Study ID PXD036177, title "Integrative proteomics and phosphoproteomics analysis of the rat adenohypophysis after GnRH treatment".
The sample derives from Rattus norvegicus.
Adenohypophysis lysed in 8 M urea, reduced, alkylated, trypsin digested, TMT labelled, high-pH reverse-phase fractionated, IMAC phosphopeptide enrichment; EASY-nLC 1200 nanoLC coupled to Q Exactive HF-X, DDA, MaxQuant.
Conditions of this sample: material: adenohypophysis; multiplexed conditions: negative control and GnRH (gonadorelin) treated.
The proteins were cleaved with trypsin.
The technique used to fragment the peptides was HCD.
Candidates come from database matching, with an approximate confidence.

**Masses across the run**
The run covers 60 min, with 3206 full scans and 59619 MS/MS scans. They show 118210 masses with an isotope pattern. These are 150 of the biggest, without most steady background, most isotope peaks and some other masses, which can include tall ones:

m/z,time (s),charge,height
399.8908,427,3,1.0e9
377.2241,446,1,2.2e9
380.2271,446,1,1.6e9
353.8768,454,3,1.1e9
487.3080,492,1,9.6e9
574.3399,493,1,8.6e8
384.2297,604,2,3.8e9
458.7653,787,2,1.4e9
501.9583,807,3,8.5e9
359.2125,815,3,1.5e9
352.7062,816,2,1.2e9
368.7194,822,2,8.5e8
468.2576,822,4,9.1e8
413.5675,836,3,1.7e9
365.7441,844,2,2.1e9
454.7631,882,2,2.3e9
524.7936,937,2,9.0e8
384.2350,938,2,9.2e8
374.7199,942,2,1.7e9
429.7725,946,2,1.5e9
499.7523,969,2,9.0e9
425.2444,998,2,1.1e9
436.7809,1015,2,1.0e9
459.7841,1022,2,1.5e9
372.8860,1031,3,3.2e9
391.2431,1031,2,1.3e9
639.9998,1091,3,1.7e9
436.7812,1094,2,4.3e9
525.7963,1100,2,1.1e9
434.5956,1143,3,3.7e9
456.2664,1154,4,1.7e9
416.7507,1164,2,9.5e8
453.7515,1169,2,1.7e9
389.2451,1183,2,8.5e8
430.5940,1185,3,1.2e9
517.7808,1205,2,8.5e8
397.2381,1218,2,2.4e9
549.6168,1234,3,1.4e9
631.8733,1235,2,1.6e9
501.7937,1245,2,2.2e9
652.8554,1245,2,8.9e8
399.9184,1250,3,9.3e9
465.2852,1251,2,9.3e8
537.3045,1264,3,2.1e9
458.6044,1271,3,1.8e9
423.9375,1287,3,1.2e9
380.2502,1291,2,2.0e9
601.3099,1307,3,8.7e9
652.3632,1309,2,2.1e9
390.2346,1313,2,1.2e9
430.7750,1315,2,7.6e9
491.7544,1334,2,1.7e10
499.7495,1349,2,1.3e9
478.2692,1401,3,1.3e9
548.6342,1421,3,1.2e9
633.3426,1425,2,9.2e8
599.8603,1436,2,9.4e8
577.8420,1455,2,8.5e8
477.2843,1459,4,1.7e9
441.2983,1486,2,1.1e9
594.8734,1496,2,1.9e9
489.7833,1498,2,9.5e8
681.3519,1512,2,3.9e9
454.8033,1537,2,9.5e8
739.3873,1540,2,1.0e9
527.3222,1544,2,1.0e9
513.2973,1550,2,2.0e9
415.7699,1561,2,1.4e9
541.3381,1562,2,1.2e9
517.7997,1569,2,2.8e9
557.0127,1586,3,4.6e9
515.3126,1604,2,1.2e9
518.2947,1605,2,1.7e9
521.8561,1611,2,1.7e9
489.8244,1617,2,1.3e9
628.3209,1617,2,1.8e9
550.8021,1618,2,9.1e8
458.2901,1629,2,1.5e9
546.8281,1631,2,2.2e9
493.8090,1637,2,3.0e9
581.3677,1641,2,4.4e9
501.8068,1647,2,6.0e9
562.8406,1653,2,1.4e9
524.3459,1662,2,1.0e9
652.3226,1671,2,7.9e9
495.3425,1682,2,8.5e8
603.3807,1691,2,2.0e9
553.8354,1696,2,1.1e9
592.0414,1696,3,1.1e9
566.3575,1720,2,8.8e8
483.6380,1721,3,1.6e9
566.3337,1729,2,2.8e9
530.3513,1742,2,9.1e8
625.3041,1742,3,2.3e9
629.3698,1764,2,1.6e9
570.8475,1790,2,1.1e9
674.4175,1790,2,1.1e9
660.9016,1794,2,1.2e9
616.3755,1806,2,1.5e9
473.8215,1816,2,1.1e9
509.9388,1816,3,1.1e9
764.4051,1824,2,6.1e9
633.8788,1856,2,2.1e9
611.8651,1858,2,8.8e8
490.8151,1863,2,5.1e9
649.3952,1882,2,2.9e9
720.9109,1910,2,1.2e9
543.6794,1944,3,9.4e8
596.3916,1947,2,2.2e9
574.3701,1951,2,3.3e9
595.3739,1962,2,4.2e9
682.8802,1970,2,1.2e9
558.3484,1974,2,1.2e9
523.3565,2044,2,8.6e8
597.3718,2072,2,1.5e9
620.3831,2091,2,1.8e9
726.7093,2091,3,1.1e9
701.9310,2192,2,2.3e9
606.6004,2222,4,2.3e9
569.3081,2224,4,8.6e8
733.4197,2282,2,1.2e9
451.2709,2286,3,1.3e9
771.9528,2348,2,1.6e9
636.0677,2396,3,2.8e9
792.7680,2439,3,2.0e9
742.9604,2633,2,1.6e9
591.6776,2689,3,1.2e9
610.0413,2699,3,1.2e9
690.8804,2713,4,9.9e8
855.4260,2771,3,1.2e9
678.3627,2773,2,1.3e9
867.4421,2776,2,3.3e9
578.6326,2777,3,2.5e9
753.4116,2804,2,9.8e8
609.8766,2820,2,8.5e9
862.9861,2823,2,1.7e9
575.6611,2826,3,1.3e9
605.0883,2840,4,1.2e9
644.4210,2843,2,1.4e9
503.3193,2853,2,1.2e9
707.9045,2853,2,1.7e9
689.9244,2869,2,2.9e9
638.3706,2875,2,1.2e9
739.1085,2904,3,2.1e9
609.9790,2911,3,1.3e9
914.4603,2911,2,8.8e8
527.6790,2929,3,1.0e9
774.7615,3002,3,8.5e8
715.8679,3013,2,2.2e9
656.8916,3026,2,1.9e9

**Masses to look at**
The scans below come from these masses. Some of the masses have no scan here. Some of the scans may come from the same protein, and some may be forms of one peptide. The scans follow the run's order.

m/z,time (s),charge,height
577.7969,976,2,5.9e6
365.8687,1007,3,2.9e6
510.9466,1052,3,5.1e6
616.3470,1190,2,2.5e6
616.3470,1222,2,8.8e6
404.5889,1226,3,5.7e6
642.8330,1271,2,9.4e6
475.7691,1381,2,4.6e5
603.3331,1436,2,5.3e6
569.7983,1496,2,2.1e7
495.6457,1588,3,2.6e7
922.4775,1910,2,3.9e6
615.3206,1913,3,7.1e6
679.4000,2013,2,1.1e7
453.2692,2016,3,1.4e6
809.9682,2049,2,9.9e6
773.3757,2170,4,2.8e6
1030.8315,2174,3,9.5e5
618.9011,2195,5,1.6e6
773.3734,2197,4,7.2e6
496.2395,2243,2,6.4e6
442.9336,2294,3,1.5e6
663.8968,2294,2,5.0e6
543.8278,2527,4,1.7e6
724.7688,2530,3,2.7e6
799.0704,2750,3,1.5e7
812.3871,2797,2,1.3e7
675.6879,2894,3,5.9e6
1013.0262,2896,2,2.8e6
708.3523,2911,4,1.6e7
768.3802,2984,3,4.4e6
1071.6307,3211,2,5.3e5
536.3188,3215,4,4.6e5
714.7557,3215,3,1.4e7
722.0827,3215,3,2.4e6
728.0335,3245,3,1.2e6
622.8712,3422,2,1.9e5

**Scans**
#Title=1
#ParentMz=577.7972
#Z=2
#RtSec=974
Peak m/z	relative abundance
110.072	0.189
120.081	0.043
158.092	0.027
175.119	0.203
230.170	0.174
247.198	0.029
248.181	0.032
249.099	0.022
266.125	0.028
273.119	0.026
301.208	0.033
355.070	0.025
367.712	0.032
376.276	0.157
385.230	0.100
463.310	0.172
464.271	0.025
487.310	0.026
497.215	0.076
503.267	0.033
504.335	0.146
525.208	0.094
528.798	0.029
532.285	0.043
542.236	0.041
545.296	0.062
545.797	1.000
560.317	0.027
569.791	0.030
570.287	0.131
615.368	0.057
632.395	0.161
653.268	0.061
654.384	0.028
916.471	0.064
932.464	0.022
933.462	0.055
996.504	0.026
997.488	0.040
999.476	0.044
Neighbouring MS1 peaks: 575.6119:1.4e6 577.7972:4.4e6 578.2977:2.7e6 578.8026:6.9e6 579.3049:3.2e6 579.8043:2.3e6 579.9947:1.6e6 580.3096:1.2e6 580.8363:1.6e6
Peptide candidates:
* (tmt)-AAM(ox)AQFDR - highly likely, 90%
Peak identities:
175.119 y1 +R
301.208 b1 +(tmt)-A
158.092 y1-NH3
273.119 y2-NH3
916.471 b7-CH4SO
545.797 parent-CH4SO++
120.081 imm. F
230.170 whole tag

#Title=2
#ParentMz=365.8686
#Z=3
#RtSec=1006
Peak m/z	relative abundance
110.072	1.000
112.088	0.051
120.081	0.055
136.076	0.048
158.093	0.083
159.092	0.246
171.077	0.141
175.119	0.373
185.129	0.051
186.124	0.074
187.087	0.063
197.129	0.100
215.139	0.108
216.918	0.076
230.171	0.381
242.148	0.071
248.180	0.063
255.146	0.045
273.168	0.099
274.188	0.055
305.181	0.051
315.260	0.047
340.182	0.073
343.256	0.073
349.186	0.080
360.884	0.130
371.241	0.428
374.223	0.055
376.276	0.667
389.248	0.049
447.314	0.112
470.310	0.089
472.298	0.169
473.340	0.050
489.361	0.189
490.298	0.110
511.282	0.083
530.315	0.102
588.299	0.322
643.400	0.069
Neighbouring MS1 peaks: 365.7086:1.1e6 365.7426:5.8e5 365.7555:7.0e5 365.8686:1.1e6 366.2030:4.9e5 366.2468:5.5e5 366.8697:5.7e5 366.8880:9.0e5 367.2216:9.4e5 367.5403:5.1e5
Peptide candidates:
* (tmt)-GWDHPVR - highly likely, 95%
Peak identities:
175.119 y1 +R
274.188 y2 +V
371.241 y3 +P
186.124 y3++
588.299 b3 +(tmt)-GWD
158.093 y1-NH3
197.129 internal PV
110.072 imm. H
112.088 imm. R-NH3
159.092 imm. W
230.171 whole tag

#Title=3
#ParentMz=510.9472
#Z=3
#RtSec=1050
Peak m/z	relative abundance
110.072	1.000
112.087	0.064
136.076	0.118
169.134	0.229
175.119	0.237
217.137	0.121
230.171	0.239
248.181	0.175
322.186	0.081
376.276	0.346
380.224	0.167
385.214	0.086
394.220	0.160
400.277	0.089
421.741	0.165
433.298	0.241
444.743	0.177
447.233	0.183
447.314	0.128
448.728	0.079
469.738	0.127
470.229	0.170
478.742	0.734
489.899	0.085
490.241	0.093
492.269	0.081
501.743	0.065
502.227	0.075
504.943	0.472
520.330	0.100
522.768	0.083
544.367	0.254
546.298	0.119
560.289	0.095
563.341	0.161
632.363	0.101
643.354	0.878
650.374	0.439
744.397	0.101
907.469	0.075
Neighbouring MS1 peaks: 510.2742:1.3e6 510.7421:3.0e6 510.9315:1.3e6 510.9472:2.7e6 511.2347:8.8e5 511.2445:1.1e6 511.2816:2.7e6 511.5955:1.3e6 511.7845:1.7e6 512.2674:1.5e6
Peptide candidates:
* (tmt)-GIYSHTPVSQGR - almost certain, 99%
Peak identities:
175.119 y1 +R
447.233 y4 +SQG
546.298 y5 +V
643.354 y6 +P
744.397 y7 +T
400.277 b2 +(tmt)-GI
563.341 b3 +Y
650.374 b4 +S
394.220 b5++ +H
444.743 b6++ +T
632.363 b4-H2O
385.214 b5-H2O++
504.943 parent-H2O+++
110.072 imm. H
112.087 imm. R-NH3
136.076 imm. Y
230.171 whole tag

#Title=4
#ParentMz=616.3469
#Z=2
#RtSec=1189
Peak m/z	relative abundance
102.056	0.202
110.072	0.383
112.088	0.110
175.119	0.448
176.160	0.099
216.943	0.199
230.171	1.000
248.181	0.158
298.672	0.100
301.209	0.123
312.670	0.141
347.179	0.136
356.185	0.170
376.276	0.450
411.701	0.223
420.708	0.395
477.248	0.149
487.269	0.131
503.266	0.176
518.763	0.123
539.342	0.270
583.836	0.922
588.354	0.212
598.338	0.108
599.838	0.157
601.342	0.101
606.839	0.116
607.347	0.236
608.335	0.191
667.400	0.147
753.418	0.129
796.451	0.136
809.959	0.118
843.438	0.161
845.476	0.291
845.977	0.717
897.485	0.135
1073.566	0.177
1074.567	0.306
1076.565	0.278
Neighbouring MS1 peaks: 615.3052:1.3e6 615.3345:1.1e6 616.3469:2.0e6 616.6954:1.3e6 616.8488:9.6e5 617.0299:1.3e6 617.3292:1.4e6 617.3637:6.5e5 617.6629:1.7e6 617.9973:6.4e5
Peptide candidates:
* (tmt)-AVAN(deam)EQLTR - less likely, 25%
* (tmt)-AVANEQ(deam)LTR - less likely, 15%
Positional isomers that this scan does not fully resolve.
Peak identities (first sequence):
175.119 y1 +R
301.209 b1 +(tmt)-A
843.438 b6
607.347 parent-H2O++
102.056 imm. E
112.088 imm. R-NH3
230.171 whole tag

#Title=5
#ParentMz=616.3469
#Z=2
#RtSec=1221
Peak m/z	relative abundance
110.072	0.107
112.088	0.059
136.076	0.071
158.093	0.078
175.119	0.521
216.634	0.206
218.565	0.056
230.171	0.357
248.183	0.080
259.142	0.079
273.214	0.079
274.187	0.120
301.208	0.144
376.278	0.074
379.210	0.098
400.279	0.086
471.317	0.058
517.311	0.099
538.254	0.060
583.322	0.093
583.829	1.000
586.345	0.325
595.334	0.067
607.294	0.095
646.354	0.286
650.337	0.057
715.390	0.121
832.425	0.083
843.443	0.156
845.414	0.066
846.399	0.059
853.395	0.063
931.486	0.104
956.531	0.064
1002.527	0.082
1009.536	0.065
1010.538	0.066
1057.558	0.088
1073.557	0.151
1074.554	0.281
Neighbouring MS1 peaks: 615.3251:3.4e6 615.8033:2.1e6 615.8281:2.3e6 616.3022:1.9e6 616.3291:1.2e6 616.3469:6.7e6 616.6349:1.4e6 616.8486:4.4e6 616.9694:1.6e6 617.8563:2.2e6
Peptide candidates:
* (tmt)-AVAN(deam)EQLTR - almost certain, 99%
Peak identities:
175.119 y1 +R
517.311 y4 +QLT
646.354 y5 +E
832.425 y7 +AN(deam)
931.486 y8 +V
301.208 b1 +(tmt)-A
400.279 b2 +V
471.317 b3 +A
586.345 b4 +N(deam)
715.390 b5 +E
843.443 b6 +Q
956.531 b7 +L
1057.558 b8 +T
158.093 y1-NH3
259.142 y2-NH3
273.214 a1
112.088 imm. R-NH3
230.171 whole tag

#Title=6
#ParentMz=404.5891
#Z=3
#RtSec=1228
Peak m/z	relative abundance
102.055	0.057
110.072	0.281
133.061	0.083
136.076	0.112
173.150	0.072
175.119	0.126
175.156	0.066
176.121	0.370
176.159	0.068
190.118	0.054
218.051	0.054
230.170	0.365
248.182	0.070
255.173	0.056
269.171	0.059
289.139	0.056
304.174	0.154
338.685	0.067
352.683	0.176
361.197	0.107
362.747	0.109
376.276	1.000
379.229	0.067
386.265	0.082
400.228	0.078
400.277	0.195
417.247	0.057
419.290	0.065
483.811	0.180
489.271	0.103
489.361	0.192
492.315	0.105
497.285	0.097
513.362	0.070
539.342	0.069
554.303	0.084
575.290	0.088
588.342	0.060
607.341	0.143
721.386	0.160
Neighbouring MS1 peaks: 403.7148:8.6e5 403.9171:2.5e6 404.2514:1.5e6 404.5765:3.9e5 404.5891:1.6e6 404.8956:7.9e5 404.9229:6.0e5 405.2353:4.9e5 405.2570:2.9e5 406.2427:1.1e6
Peptide candidates:
* (tmt)-LGHGELK(tmt) - more likely than not, 75%
* (tmt)-IGHGELK(tmt) - less likely, 15%
These differ only by I and L, which have the same mass.
Peak identities (first sequence):
376.276 y1 +K(tmt)
489.361 y2 +L
400.277 b2 +(tmt)-LG
269.171 b3++ +H
102.055 imm. E
110.072 imm. H
230.170 whole tag

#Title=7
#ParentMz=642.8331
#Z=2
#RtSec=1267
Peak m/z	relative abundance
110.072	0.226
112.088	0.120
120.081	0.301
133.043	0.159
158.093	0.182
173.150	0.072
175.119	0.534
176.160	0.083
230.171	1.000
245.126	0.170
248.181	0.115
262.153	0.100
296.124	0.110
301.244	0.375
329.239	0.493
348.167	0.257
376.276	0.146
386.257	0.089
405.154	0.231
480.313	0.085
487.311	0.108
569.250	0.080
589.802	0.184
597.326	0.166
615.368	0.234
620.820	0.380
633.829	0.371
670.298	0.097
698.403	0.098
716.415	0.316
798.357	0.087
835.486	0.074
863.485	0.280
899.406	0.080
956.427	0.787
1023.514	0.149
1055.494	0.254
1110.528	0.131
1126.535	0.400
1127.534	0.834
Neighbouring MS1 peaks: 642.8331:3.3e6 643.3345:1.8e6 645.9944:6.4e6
Peptide candidates:
* (tmt)-VGTQTFC(cam)SR - almost certain, 99%
Peak identities:
175.119 y1 +R
262.153 y2 +S
569.250 y4 +FC(cam)
670.298 y5 +T
798.357 y6 +Q
899.406 y7 +T
956.427 y8 +G
329.239 b1 +(tmt)-V
386.257 b2 +G
487.311 b3 +T
615.368 b4 +Q
716.415 b5 +T
863.485 b6 +F
1023.514 b7 +C(cam)
158.093 y1-NH3
245.126 y2-NH3
405.154 y3-NH3
698.403 b5-H2O
301.244 a1
835.486 a6
633.829 parent-H2O++
112.088 imm. R-NH3
120.081 imm. F
133.043 imm. C(cam)
230.171 whole tag

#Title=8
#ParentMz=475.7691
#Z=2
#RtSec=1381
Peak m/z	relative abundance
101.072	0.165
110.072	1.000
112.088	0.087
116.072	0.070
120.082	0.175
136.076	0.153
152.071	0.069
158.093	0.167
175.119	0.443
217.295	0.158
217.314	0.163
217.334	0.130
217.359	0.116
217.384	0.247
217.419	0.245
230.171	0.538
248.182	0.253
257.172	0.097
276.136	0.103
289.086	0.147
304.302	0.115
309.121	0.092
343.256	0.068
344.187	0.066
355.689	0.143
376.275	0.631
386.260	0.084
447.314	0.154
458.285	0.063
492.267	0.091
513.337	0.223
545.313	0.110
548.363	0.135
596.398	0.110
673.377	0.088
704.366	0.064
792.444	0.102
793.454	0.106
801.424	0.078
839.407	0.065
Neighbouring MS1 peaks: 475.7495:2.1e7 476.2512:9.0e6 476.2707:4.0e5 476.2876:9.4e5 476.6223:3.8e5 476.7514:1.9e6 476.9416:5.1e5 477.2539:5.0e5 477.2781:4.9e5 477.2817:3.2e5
Peptide candidates: unknown

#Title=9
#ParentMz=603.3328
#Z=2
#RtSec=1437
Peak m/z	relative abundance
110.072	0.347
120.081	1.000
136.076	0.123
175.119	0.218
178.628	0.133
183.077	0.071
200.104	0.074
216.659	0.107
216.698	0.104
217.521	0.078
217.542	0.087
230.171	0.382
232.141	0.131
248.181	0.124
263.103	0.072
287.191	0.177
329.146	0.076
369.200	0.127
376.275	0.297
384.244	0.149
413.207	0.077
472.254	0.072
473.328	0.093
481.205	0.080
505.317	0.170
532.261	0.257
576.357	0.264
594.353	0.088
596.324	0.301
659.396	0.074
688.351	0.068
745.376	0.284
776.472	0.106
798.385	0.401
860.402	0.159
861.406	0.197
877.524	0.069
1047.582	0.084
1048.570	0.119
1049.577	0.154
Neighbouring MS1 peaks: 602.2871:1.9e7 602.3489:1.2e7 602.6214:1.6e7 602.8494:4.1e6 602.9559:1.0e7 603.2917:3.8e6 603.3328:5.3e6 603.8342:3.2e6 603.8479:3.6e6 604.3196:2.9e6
Peptide candidates:
* (ac)-SAQTSLAEK(tmt) - almost certain, 99%
Peak identities:
376.275 y1 +K(tmt)
505.317 y2 +E
576.357 y3 +A
776.472 y5 +SL
877.524 y6 +T
329.146 b3 +(ac)-SAQ
183.077 b2-H2O
230.171 whole tag
Probably mixed in: (tmt)-GPPDSDFDGGVYHGR (3+), giving y1 175.119, y2 232.141, y3 369.200, b2 384.244, y4 532.261, b4 596.324, y6 688.351, y7 745.376, b6 798.385, y8 860.402

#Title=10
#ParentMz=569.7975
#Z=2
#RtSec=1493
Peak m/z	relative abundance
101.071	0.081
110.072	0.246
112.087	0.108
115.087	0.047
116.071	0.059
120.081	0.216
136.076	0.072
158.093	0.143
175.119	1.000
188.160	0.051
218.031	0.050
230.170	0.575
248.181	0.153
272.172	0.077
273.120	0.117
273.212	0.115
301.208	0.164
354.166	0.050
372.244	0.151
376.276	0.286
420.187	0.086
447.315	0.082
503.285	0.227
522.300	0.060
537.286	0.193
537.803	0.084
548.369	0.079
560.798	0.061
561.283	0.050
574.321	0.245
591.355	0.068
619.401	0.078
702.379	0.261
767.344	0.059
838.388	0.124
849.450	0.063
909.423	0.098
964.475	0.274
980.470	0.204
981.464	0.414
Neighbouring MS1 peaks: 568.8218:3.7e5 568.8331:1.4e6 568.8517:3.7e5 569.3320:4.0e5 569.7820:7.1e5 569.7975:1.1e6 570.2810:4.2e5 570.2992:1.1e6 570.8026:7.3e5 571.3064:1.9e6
Peptide candidates:
* (tmt)-AAMAQFDR - almost certain, 99%
Peak identities:
175.119 y1 +R
767.344 y6
838.388 y7 +A
301.208 b1 +(tmt)-A
372.244 b2 +A
503.285 b3 +M
574.321 b4 +A
702.379 b5 +Q
849.450 b6 +F
964.475 b7 +D
158.093 y1-NH3
273.120 y2-NH3
420.187 y3-NH3
273.212 a1
560.798 parent-H2O++
561.283 parent-NH3++
101.071 imm. Q
112.087 imm. R-NH3
120.081 imm. F
230.170 whole tag

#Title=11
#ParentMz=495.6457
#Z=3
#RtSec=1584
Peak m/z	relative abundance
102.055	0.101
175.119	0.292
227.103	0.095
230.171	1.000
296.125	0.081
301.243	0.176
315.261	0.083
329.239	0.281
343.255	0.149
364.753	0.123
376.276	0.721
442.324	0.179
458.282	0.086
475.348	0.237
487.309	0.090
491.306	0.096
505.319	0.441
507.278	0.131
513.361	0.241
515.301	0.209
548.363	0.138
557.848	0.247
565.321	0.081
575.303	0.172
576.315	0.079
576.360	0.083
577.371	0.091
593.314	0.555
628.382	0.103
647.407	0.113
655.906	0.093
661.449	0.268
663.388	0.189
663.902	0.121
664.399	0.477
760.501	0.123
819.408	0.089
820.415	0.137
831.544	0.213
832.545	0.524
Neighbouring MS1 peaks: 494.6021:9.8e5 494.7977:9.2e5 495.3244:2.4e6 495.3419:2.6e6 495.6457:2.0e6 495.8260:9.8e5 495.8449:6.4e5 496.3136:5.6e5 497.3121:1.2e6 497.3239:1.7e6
Peptide candidates:
* (tmt)-VELGEK(tmt)PVR - almost certain, 98%
Peak identities:
175.119 y1 +R
364.753 y4++ +K(tmt)PV
329.239 b1 +(tmt)-V
458.282 b2 +E
628.382 b4 +LG
557.848 b6++ +EK(tmt)
655.906 b8++ +PV
505.319 y7-H2O++
301.243 a1
102.055 imm. E
230.171 whole tag

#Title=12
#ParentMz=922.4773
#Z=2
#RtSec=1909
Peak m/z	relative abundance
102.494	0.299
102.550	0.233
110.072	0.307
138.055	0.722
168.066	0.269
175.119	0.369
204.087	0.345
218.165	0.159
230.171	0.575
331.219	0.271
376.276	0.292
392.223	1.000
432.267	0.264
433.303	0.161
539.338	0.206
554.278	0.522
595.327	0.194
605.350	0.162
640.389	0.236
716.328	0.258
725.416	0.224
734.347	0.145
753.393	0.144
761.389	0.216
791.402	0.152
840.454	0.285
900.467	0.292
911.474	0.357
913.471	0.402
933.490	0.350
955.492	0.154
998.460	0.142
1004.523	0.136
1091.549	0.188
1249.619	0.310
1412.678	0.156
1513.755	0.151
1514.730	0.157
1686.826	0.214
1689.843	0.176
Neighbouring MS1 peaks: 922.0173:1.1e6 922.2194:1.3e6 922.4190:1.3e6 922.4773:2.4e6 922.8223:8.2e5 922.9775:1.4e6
Peptide candidates:
* (tmt)-TTYGTSAPSMTSAALR - highly likely, 90%
Peak identities:
175.119 y1 +R
933.490 y9
1004.523 y10 +A
1091.549 y11 +S
1249.619 y13 +GT
1412.678 y14 +Y
1513.755 y15 +T
331.219 b1 +(tmt)-T
432.267 b2 +T
595.327 b3 +Y
753.393 b5 +GT
911.474 b7 +SA
913.471 parent-H2O++
230.171 whole tag

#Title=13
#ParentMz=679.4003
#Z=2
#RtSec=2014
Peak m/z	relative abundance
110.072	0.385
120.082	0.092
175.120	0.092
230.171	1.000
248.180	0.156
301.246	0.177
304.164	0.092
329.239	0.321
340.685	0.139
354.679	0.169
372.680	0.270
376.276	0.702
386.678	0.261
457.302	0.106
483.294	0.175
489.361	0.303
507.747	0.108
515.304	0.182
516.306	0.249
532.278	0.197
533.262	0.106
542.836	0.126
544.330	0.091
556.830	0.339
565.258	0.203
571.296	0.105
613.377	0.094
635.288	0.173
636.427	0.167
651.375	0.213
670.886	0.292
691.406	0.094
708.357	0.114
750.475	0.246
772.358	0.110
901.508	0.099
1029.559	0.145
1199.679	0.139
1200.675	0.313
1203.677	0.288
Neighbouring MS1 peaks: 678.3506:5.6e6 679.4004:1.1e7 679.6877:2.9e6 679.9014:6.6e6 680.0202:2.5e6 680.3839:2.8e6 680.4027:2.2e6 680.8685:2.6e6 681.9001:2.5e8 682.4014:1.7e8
Peptide candidates:
* (tmt)-VQSFYQK(tmt) - almost certain, 99%
Peak identities:
376.276 y1 +K(tmt)
901.508 y5
1029.559 y6 +Q
329.239 b1 +(tmt)-V
457.302 b2 +Q
544.330 b3 +S
301.246 a1
670.886 parent-NH3++
120.082 imm. F
230.171 whole tag

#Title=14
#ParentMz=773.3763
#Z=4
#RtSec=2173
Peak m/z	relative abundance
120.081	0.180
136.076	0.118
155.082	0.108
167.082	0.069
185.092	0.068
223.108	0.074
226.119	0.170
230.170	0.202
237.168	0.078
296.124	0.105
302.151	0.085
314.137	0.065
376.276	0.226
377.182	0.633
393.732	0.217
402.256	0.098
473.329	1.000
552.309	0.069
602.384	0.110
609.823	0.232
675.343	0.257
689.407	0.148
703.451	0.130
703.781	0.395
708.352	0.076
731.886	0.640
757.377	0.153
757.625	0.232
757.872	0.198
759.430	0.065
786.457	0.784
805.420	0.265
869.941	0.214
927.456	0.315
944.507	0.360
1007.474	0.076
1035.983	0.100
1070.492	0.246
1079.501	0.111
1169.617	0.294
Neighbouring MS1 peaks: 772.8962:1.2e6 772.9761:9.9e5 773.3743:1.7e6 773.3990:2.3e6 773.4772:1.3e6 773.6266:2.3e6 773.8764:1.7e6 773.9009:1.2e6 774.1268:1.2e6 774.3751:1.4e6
Peptide candidates:
* (tmt)-DSAQK(tmt)DDMIFEDC(cam)GSM(ox)PSEPK(tmt) - almost certain, 99%
Peak identities:
376.276 y1 +K(tmt)
473.329 y2 +P
237.168 y2++
689.407 y4 +SE
786.457 y5 +P
393.732 y5++
552.309 b6++
609.823 b7++ +D
675.343 b8++ +M
731.886 b9++ +I
805.420 b10++ +F
869.941 b11++ +E
927.456 b12++ +D
1007.474 b13++ +C(cam)
1035.983 b14++ +G
1079.501 b15++ +S
1070.492 b15-H2O++
757.377 parent-CH4SO++++
167.082 internal PS-H2O
185.092 internal PS
296.124 internal PSE-H2O
314.137 internal PSE
120.081 imm. F
230.170 whole tag
757.625 parent-CH4SO++++ 13C
757.872 parent-CH4SO++++ 13C2

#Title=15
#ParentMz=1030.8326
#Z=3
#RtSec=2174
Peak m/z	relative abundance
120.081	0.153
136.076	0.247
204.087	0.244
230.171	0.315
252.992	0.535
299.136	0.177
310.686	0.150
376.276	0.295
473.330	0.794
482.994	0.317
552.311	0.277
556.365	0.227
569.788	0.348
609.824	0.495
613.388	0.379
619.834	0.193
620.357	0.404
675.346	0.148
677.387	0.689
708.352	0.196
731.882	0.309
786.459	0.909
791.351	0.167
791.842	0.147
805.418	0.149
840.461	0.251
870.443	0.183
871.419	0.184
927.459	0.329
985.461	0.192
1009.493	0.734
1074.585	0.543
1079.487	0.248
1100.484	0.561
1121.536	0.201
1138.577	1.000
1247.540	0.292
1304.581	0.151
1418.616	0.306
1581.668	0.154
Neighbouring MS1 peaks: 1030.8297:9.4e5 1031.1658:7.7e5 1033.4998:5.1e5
Same neutral mass as scan 14, at another charge and at about the same time. Recurring here: scan 14's b8++, b9++, b10++, b12++, b15++, y1, y2 and y5.
Peptide candidates:
* (tmt)-DSAQK(tmt)DDMIFEDC(cam)GSM(ox)PSEPK(tmt) - almost certain, 99%
Peak identities:
376.276 y1 +K(tmt)
473.330 y2 +P
786.459 y5 +PSE
552.311 b6++
609.824 b7++ +D
675.346 b8++ +M
731.882 b9++ +I
805.418 b10++ +F
927.459 b12++ +ED
1079.487 b15++ +C(cam)GS
1009.493 parent-CH4SO+++
120.081 imm. F
230.171 whole tag

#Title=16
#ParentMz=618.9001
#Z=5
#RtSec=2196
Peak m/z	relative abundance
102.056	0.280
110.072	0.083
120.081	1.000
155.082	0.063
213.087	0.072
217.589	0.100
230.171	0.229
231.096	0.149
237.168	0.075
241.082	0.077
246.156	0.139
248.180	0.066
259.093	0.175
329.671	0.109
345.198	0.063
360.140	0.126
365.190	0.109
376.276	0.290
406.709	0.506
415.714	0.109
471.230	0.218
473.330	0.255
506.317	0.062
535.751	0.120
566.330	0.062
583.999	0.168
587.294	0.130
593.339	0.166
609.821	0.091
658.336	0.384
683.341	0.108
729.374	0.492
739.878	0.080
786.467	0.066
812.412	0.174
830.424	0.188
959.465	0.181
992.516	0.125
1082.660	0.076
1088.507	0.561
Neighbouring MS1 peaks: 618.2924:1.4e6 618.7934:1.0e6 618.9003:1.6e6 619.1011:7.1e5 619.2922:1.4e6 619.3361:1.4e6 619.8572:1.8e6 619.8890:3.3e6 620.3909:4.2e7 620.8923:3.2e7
The same neutral mass as scan 15, in a different charge state and at about the same time. A modification may sit on another residue here, which would move the fragments between the two sites. The peaks in common include scan 15's b7++, y1 and y2.
Peptide candidates:
* (tmt)-DSAQK(tmt)DDM(ox)IFEDC(cam)GSMPSEPK(tmt) - highly likely, 85%
Peak identities:
376.276 y1 +K(tmt)
473.330 y2 +P
237.168 y2++
345.198 b1 +(tmt)-D
609.821 b7++
683.341 b8++ +M(ox)
739.878 b9++ +I
102.056 imm. E
120.081 imm. F
230.171 whole tag

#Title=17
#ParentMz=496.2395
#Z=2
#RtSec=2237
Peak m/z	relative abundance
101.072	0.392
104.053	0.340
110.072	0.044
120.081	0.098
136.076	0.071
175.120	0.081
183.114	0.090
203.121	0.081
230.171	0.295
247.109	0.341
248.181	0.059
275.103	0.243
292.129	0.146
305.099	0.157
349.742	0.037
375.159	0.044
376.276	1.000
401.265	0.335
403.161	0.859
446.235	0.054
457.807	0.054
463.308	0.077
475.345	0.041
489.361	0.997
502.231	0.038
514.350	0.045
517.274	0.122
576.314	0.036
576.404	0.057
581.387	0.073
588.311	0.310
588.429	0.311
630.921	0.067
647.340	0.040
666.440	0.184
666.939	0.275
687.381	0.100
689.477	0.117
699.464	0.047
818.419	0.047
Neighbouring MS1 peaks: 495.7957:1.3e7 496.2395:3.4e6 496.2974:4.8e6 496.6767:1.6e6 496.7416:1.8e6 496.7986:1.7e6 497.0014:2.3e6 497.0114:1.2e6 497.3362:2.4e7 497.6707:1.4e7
Peptide candidates:
* (ac)-MMVAAAAER - almost certain, 99%
Peak identities:
175.120 y1 +R
446.235 y4 +AAE
517.274 y5 +A
588.311 y6 +A
687.381 y7 +V
818.419 y8 +M
305.099 b2 +(ac)-MM
104.053 imm. M

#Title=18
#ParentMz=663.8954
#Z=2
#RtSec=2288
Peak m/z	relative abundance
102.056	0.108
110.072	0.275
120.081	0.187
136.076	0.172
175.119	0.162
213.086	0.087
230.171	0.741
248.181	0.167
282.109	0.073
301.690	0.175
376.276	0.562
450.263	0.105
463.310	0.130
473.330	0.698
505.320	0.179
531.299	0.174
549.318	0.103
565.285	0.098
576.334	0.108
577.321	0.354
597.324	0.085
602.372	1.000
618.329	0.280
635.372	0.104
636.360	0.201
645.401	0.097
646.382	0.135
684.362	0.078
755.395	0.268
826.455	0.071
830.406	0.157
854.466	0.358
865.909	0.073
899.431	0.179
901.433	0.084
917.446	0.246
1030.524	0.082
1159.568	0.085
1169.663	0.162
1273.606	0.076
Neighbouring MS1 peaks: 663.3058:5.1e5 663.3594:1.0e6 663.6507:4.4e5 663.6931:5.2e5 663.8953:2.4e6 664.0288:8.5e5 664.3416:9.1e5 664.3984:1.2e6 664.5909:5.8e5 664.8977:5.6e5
Peptide candidates:
* (tmt)-GYFSAVPK(tmt) - almost certain, 99%
Peak identities:
376.276 y1 +K(tmt)
473.330 y2 +P
450.263 b2 +(tmt)-GY
597.324 b3 +F
684.362 b4 +S
755.395 b5 +A
854.466 b6 +V
120.081 imm. F
136.076 imm. Y
230.171 whole tag

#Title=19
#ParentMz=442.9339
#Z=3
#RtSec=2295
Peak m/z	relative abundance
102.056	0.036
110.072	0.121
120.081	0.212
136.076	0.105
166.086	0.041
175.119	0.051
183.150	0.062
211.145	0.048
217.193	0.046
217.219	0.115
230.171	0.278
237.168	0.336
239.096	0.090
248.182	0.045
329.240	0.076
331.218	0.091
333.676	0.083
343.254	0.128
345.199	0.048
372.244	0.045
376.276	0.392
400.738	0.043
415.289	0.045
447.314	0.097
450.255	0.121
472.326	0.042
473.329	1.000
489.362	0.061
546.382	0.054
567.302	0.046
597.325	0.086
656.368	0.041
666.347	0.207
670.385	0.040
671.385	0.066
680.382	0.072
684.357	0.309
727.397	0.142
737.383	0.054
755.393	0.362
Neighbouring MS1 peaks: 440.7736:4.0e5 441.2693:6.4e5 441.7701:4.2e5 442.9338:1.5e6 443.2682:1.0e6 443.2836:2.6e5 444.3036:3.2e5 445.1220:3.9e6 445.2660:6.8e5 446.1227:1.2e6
The same neutral mass as scan 18, at another charge and at about the same time. Recurring here: scan 18's b2, b3, b4, b5, y1 and y2.
Peptide candidates:
* (tmt)-GYFSAVPK(tmt) - almost certain, 99%
Peak identities:
376.276 y1 +K(tmt)
473.329 y2 +P
237.168 y2++
450.255 b2 +(tmt)-GY
597.325 b3 +F
684.357 b4 +S
755.393 b5 +A
666.347 b4-H2O
737.383 b5-H2O
727.397 a5
120.081 imm. F
136.076 imm. Y
230.171 whole tag

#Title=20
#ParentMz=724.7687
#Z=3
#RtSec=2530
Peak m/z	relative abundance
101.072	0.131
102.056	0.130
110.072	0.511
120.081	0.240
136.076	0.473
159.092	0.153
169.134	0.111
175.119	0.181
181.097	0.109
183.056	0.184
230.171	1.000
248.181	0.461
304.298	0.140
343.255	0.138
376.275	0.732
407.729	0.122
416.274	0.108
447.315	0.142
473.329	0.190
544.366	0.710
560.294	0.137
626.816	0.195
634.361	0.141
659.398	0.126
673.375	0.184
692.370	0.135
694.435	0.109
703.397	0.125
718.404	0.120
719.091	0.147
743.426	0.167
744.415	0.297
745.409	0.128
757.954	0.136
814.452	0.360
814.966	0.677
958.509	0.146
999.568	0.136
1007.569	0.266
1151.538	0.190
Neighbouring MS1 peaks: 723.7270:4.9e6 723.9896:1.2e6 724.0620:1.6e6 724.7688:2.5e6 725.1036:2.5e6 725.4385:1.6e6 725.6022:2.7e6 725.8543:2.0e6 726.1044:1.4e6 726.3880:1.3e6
Peptide candidates:
* (tmt)-SVLEQLQEK(tmt)DPAK(tmt) - almost certain, 99%
Peak identities:
376.275 y1 +K(tmt)
447.315 y2 +A
544.366 y3 +P
659.398 y4 +D
757.954 y9++
416.274 b2 +(tmt)-SV
814.966 b10++
719.091 parent-NH3+++
101.072 imm. Q
102.056 imm. E
230.171 whole tag

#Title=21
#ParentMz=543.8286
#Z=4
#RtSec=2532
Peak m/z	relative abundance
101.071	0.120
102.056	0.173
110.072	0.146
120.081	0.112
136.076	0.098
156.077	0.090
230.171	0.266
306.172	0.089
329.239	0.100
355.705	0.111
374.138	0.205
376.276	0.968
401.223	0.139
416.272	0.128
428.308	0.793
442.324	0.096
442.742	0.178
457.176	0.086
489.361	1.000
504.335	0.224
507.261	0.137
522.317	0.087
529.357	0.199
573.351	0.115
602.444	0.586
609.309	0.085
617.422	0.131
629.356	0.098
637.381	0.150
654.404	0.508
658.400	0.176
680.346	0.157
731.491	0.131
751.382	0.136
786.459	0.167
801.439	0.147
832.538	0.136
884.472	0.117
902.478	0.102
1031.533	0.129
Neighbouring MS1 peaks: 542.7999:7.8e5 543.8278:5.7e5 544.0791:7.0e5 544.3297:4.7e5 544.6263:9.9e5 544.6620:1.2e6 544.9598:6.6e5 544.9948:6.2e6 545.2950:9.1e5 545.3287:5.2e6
Peptide candidates:
* (tmt)-SVLEQLQEK(tmt)DPAK(tmt) - almost certain, 98%
Peak identities:
376.276 y1 +K(tmt)
573.351 y6++
637.381 y7++ +Q
416.272 b2 +(tmt)-SV
529.357 b3 +L
658.400 b4 +E
786.459 b5 +Q
101.071 imm. Q
102.056 imm. E
230.171 whole tag

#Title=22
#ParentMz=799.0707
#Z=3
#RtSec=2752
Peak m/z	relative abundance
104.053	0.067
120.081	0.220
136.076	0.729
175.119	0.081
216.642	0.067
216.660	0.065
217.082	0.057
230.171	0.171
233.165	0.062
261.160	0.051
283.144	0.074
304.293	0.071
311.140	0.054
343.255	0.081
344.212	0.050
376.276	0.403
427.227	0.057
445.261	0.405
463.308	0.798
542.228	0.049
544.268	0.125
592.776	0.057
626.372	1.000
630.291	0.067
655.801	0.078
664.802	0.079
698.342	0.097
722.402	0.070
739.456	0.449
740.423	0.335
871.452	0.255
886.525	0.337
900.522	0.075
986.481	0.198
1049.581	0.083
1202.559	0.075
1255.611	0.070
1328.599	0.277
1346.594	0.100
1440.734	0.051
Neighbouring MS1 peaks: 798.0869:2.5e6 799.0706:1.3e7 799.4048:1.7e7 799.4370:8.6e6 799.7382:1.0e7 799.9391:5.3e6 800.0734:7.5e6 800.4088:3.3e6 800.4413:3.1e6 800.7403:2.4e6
Peptide candidates:
* (tmt)-NTPPTMDTDGSYFLYSK(tmt) - almost certain, 99%
Peak identities:
376.276 y1 +K(tmt)
463.308 y2 +S
626.372 y3 +Y
739.456 y4 +L
886.525 y5 +F
1049.581 y6 +Y
344.212 b1 +(tmt)-N
445.261 b2 +T
871.452 b6
986.481 b7 +D
1202.559 b9 +TD
722.402 b5-H2O
1328.599 b11-H2O
217.082 internal DT
233.165 internal FL-CO
261.160 internal FL
283.144 internal YF-CO
311.140 internal YF
542.228 internal PPTMD
104.053 imm. M
120.081 imm. F
136.076 imm. Y
230.171 whole tag

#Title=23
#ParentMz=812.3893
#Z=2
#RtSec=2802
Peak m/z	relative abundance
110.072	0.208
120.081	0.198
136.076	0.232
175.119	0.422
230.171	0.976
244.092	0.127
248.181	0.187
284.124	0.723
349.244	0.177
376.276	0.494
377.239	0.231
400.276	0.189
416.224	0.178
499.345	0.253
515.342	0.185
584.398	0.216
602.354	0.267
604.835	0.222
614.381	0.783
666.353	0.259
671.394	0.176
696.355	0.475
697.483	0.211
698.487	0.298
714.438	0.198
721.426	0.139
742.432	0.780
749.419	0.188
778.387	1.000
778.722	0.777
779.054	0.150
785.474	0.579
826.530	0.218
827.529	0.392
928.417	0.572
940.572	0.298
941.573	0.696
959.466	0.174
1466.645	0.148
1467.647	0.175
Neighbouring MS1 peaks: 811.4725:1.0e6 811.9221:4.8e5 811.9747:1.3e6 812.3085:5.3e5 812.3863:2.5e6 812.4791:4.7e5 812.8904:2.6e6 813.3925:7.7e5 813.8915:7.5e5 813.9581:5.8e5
Peptide candidates:
* (tmt)-FFGN(deam)SWSETYR - about even, 55%
Peak identities:
175.119 y1 +R
928.417 y7
377.239 b1 +(tmt)-F
696.355 b4 +FGN(deam)
349.244 a1
120.081 imm. F
136.076 imm. Y
230.171 whole tag

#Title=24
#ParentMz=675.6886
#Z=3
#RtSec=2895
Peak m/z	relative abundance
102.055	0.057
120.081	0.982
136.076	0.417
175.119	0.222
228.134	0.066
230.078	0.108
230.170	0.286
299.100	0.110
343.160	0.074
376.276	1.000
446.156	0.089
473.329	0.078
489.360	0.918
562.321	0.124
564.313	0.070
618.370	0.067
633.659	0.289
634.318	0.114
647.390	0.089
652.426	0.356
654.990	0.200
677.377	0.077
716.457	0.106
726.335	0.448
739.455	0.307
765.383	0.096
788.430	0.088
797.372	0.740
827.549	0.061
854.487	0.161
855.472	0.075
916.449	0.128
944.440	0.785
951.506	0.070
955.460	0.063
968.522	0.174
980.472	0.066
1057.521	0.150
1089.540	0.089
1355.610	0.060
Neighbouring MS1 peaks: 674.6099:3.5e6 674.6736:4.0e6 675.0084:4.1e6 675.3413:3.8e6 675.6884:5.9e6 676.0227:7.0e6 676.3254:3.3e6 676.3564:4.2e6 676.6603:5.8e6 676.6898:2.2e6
Peptide candidates:
* (tmt)-MYSDAFLNDSYLK(tmt) - almost certain, 99%
Peak identities:
376.276 y1 +K(tmt)
489.360 y2 +L
652.426 y3 +Y
739.455 y4 +S
854.487 y5 +D
968.522 y6 +N
726.335 b4
797.372 b5 +A
944.440 b6 +F
1057.521 b7 +L
951.506 y6-NH3
1355.610 b10-H2O
916.449 a6
228.134 internal LN
230.078 internal ND
343.160 internal LND
120.081 imm. F
136.076 imm. Y
230.170 whole tag

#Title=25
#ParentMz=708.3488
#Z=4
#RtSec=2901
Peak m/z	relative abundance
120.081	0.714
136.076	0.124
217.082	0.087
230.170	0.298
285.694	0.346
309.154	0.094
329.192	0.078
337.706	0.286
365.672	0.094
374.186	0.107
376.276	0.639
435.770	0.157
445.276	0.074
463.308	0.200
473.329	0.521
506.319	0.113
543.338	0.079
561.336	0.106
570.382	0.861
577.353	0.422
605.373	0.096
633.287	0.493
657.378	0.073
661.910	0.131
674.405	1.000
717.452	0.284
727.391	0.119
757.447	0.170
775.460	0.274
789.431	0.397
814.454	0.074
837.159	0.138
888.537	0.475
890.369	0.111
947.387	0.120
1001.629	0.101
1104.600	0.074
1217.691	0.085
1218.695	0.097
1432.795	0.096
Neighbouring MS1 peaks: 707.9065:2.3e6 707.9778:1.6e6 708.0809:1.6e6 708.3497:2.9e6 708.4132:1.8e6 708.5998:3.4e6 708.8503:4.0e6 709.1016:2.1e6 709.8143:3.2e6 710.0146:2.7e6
Peptide candidates:
* (tmt)-EC(cam)NPC(cam)GC(cam)TGSEVSSVFIFPPK(tmt) - highly likely, 90%
Peak identities:
376.276 y1 +K(tmt)
473.329 y2 +P
570.382 y3 +P
285.694 y3++
717.452 y4 +F
633.287 b3 +(tmt)-EC(cam)N
890.369 b5 +PC(cam)
947.387 b6 +G
217.082 internal SE
120.081 imm. F
230.170 whole tag

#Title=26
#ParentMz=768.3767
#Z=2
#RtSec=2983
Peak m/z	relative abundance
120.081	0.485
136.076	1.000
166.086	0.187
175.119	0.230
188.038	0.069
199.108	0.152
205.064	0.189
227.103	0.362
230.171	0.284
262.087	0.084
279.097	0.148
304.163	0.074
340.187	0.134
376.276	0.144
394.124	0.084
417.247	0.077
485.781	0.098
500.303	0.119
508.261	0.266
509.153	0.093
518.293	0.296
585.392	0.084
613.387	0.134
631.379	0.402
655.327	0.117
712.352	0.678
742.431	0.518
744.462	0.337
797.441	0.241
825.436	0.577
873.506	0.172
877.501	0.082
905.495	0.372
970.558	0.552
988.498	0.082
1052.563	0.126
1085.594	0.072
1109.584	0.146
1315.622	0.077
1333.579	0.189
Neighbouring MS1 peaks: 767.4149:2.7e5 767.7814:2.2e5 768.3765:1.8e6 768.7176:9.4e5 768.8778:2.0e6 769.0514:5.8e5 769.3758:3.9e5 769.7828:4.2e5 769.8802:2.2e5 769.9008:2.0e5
Peptide candidates:
* (tmt)-VGNIEYFGM(ox)GGF - almost certain, 99%
Peak identities:
166.086 y1 +F
500.303 b3 +(tmt)-VGN
613.387 b4 +I
742.431 b5 +E
905.495 b6 +Y
1052.563 b7 +F
1109.584 b8 +G
585.392 a4
877.501 a6
262.087 internal GM(ox)G
120.081 imm. F
136.076 imm. Y
230.171 whole tag

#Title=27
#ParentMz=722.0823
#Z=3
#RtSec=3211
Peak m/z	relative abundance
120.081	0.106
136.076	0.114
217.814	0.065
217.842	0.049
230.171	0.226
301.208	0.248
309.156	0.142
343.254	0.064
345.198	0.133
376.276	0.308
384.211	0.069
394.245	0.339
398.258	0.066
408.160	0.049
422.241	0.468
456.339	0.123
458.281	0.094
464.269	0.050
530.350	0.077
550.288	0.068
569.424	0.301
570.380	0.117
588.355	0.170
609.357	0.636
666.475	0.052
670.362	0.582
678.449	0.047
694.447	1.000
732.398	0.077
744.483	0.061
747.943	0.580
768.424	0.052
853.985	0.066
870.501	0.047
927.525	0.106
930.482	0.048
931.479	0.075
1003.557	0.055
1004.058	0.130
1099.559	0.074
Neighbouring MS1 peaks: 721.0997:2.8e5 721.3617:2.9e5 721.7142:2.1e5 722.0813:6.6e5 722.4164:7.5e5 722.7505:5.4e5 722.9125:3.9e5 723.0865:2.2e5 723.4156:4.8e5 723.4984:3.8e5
Peptide candidates: no reliable match

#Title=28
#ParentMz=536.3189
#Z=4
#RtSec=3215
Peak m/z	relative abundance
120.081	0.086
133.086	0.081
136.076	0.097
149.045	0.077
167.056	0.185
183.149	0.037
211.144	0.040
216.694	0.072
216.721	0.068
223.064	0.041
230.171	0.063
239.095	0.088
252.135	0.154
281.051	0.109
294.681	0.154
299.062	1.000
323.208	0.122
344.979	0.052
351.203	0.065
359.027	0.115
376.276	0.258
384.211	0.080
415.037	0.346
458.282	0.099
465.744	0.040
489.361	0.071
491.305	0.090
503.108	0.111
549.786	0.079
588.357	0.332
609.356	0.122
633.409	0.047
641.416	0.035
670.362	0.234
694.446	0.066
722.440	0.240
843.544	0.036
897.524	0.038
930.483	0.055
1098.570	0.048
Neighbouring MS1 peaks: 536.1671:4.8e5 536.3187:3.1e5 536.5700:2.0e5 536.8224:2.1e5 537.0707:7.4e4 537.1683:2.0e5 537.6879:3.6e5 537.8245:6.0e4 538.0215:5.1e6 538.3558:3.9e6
Peptide candidates:
* (tmt)-DLPDPYVSVLLLPDK(tmt) - highly likely, 90%
Peak identities:
376.276 y1 +K(tmt)
491.305 y2 +D
588.357 y3 +P
294.681 y3++
458.282 b2 +(tmt)-DL
670.362 b4 +PD
930.483 b6 +PY
1098.570 b8-H2O
136.076 imm. Y
230.171 whole tag

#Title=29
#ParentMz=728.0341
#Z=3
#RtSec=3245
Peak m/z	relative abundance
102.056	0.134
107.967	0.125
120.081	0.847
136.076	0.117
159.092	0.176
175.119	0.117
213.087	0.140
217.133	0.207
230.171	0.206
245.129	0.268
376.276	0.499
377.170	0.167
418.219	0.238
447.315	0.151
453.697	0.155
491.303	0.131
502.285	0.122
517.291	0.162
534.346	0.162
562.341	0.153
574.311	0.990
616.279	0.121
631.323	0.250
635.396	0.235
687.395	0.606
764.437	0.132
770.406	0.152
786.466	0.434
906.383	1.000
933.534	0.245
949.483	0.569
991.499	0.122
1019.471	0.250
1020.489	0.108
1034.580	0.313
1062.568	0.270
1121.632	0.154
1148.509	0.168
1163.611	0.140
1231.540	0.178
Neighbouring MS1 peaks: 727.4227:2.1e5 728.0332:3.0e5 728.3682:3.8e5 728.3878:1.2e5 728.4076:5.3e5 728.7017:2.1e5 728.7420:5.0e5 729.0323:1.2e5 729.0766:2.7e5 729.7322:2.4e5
Peptide candidates:
* (tmt)-GTNEC(cam)DIETFVLGVWGR - almost certain, 99%
Peak identities:
175.119 y1 +R
418.219 y3 +WG
517.291 y4 +V
574.311 y5 +G
687.395 y6 +L
786.466 y7 +V
933.534 y8 +F
1034.580 y9 +T
1163.611 y10 +E
502.285 b3 +(tmt)-GTN
631.323 b4 +E
906.383 b6 +C(cam)D
1019.471 b7 +I
1148.509 b8 +E
1231.540 b9-H2O
102.056 imm. E
120.081 imm. F
159.092 imm. W
230.171 whole tag

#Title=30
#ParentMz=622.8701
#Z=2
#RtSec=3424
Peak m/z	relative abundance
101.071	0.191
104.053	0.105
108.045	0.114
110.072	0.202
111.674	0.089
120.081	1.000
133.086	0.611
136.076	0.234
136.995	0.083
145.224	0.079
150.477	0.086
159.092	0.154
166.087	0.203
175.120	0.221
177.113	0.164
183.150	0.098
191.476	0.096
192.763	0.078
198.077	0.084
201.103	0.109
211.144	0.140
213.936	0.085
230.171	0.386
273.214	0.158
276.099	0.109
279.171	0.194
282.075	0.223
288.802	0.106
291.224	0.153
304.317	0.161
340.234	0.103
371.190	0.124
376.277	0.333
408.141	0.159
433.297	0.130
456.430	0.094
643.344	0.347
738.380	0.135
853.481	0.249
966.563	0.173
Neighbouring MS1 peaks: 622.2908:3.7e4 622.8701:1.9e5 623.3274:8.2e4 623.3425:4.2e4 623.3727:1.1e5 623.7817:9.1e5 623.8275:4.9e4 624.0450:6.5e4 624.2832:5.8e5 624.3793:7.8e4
Peptide candidates: unidentified

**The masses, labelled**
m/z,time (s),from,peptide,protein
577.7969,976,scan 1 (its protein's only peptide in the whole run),(tmt)-AAM(ox)AQFDR,Cog6 (rests on one peptide)
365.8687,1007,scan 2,(tmt)-GWDHPVR,Zfyve1
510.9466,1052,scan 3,(tmt)-GIYSHTPVSQGR,Tinagl1
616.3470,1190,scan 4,(tmt)-AVAN(deam)EQLTR (only a guess),"Chchd3, if the peptide is right"
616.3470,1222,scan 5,(tmt)-AVAN(deam)EQLTR,Chchd3
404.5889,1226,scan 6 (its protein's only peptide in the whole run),(tmt)-LGHGELK(tmt) (I or L uncertain),Med13l (rests on one peptide)
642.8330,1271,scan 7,(tmt)-VGTQTFC(cam)SR,Esyt1
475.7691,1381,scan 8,unknown,-
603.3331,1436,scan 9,(ac)-SAQTSLAEK(tmt),Zfyve1
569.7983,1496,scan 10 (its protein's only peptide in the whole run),(tmt)-AAMAQFDR,Cog6 (rests on one peptide)
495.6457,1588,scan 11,(tmt)-VELGEK(tmt)PVR,Esyt1
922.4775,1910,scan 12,(tmt)-TTYGTSAPSMTSAALR,Akr7a2
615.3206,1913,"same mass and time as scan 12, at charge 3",(tmt)-TTYGTSAPSMTSAALR,Akr7a2
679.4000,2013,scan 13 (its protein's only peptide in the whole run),(tmt)-VQSFYQK(tmt),Stn1 (rests on one peptide)
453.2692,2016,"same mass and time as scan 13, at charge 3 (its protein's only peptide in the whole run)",(tmt)-VQSFYQK(tmt),Stn1 (rests on one peptide)
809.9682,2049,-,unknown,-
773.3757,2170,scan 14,(tmt)-DSAQK(tmt)DDMIFEDC(cam)GSM(ox)PSEPK(tmt),Atp1b1
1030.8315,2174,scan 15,(tmt)-DSAQK(tmt)DDMIFEDC(cam)GSM(ox)PSEPK(tmt),Atp1b1
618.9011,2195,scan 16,(tmt)-DSAQK(tmt)DDM(ox)IFEDC(cam)GSMPSEPK(tmt),Atp1b1
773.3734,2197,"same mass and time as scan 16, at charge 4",(tmt)-DSAQK(tmt)DDM(ox)IFEDC(cam)GSMPSEPK(tmt),Atp1b1
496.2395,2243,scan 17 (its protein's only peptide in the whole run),(ac)-MMVAAAAER,Mettl26 (rests on one peptide)
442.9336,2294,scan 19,(tmt)-GYFSAVPK(tmt),Rabgap1
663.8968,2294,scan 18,(tmt)-GYFSAVPK(tmt),Rabgap1
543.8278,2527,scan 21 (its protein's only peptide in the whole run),(tmt)-SVLEQLQEK(tmt)DPAK(tmt),Brd1 (rests on one peptide)
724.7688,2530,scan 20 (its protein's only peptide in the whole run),(tmt)-SVLEQLQEK(tmt)DPAK(tmt),Brd1 (rests on one peptide)
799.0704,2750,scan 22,(tmt)-NTPPTMDTDGSYFLYSK(tmt),Igg-2a (or a close relative)
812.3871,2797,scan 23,(tmt)-FFGN(deam)SWSETYR (uncertain),"Akr7a2, if the peptide is right"
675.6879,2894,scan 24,(tmt)-MYSDAFLNDSYLK(tmt),Stag1
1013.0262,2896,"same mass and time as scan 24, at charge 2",(tmt)-MYSDAFLNDSYLK(tmt),Stag1
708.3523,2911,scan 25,(tmt)-EC(cam)NPC(cam)GC(cam)TGSEVSSVFIFPPK(tmt),Igg-2a
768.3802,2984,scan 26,(tmt)-VGNIEYFGM(ox)GGF,Atp1b1
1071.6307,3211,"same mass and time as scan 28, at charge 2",(tmt)-DLPDPYVSVLLLPDK(tmt),Esyt1
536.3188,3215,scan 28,(tmt)-DLPDPYVSVLLLPDK(tmt),Esyt1
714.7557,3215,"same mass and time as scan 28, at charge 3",(tmt)-DLPDPYVSVLLLPDK(tmt),Esyt1
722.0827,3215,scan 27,unknown,-
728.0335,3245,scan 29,(tmt)-GTNEC(cam)DIETFVLGVWGR,Tinagl1
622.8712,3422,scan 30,unknown,-

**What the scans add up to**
- Scans 2 and 9: 2 peptides of Zinc finger FYVE domain-containing protein 1 (Zfyve1, D4A3T4). These scans cover residues 2-10 and 759-765 of its 777 residues.
- Scans 3 and 29: 2 peptides of Tubulointerstitial nephritis antigen-like (Tinagl1, A6ISN5). These scans cover residues 379-390 and 442-458 of its 467 residues.
- Scans 7, 11 and 28: 3 peptides of Extended synaptotagmin-1 (Esyt1, Q9Z1X1). These scans cover residues 176-184, 356-364 and 988-1002 of its 1088 residues.
- Scans 14, 15, 16 and 26: 2 peptides of Sodium/potassium-transporting ATPase subunit beta-1 (Atp1b1, P07340). These scans cover residues 114-134 and 225-236 of its 304 residues.
- Scans 22 and 25: 2 peptides of Ig gamma-2A chain C region (Igg-2a, P20760). These scans cover residues 101-121 and 268-284 of its 322 residues. 1 of the peptides could also come from a close relative.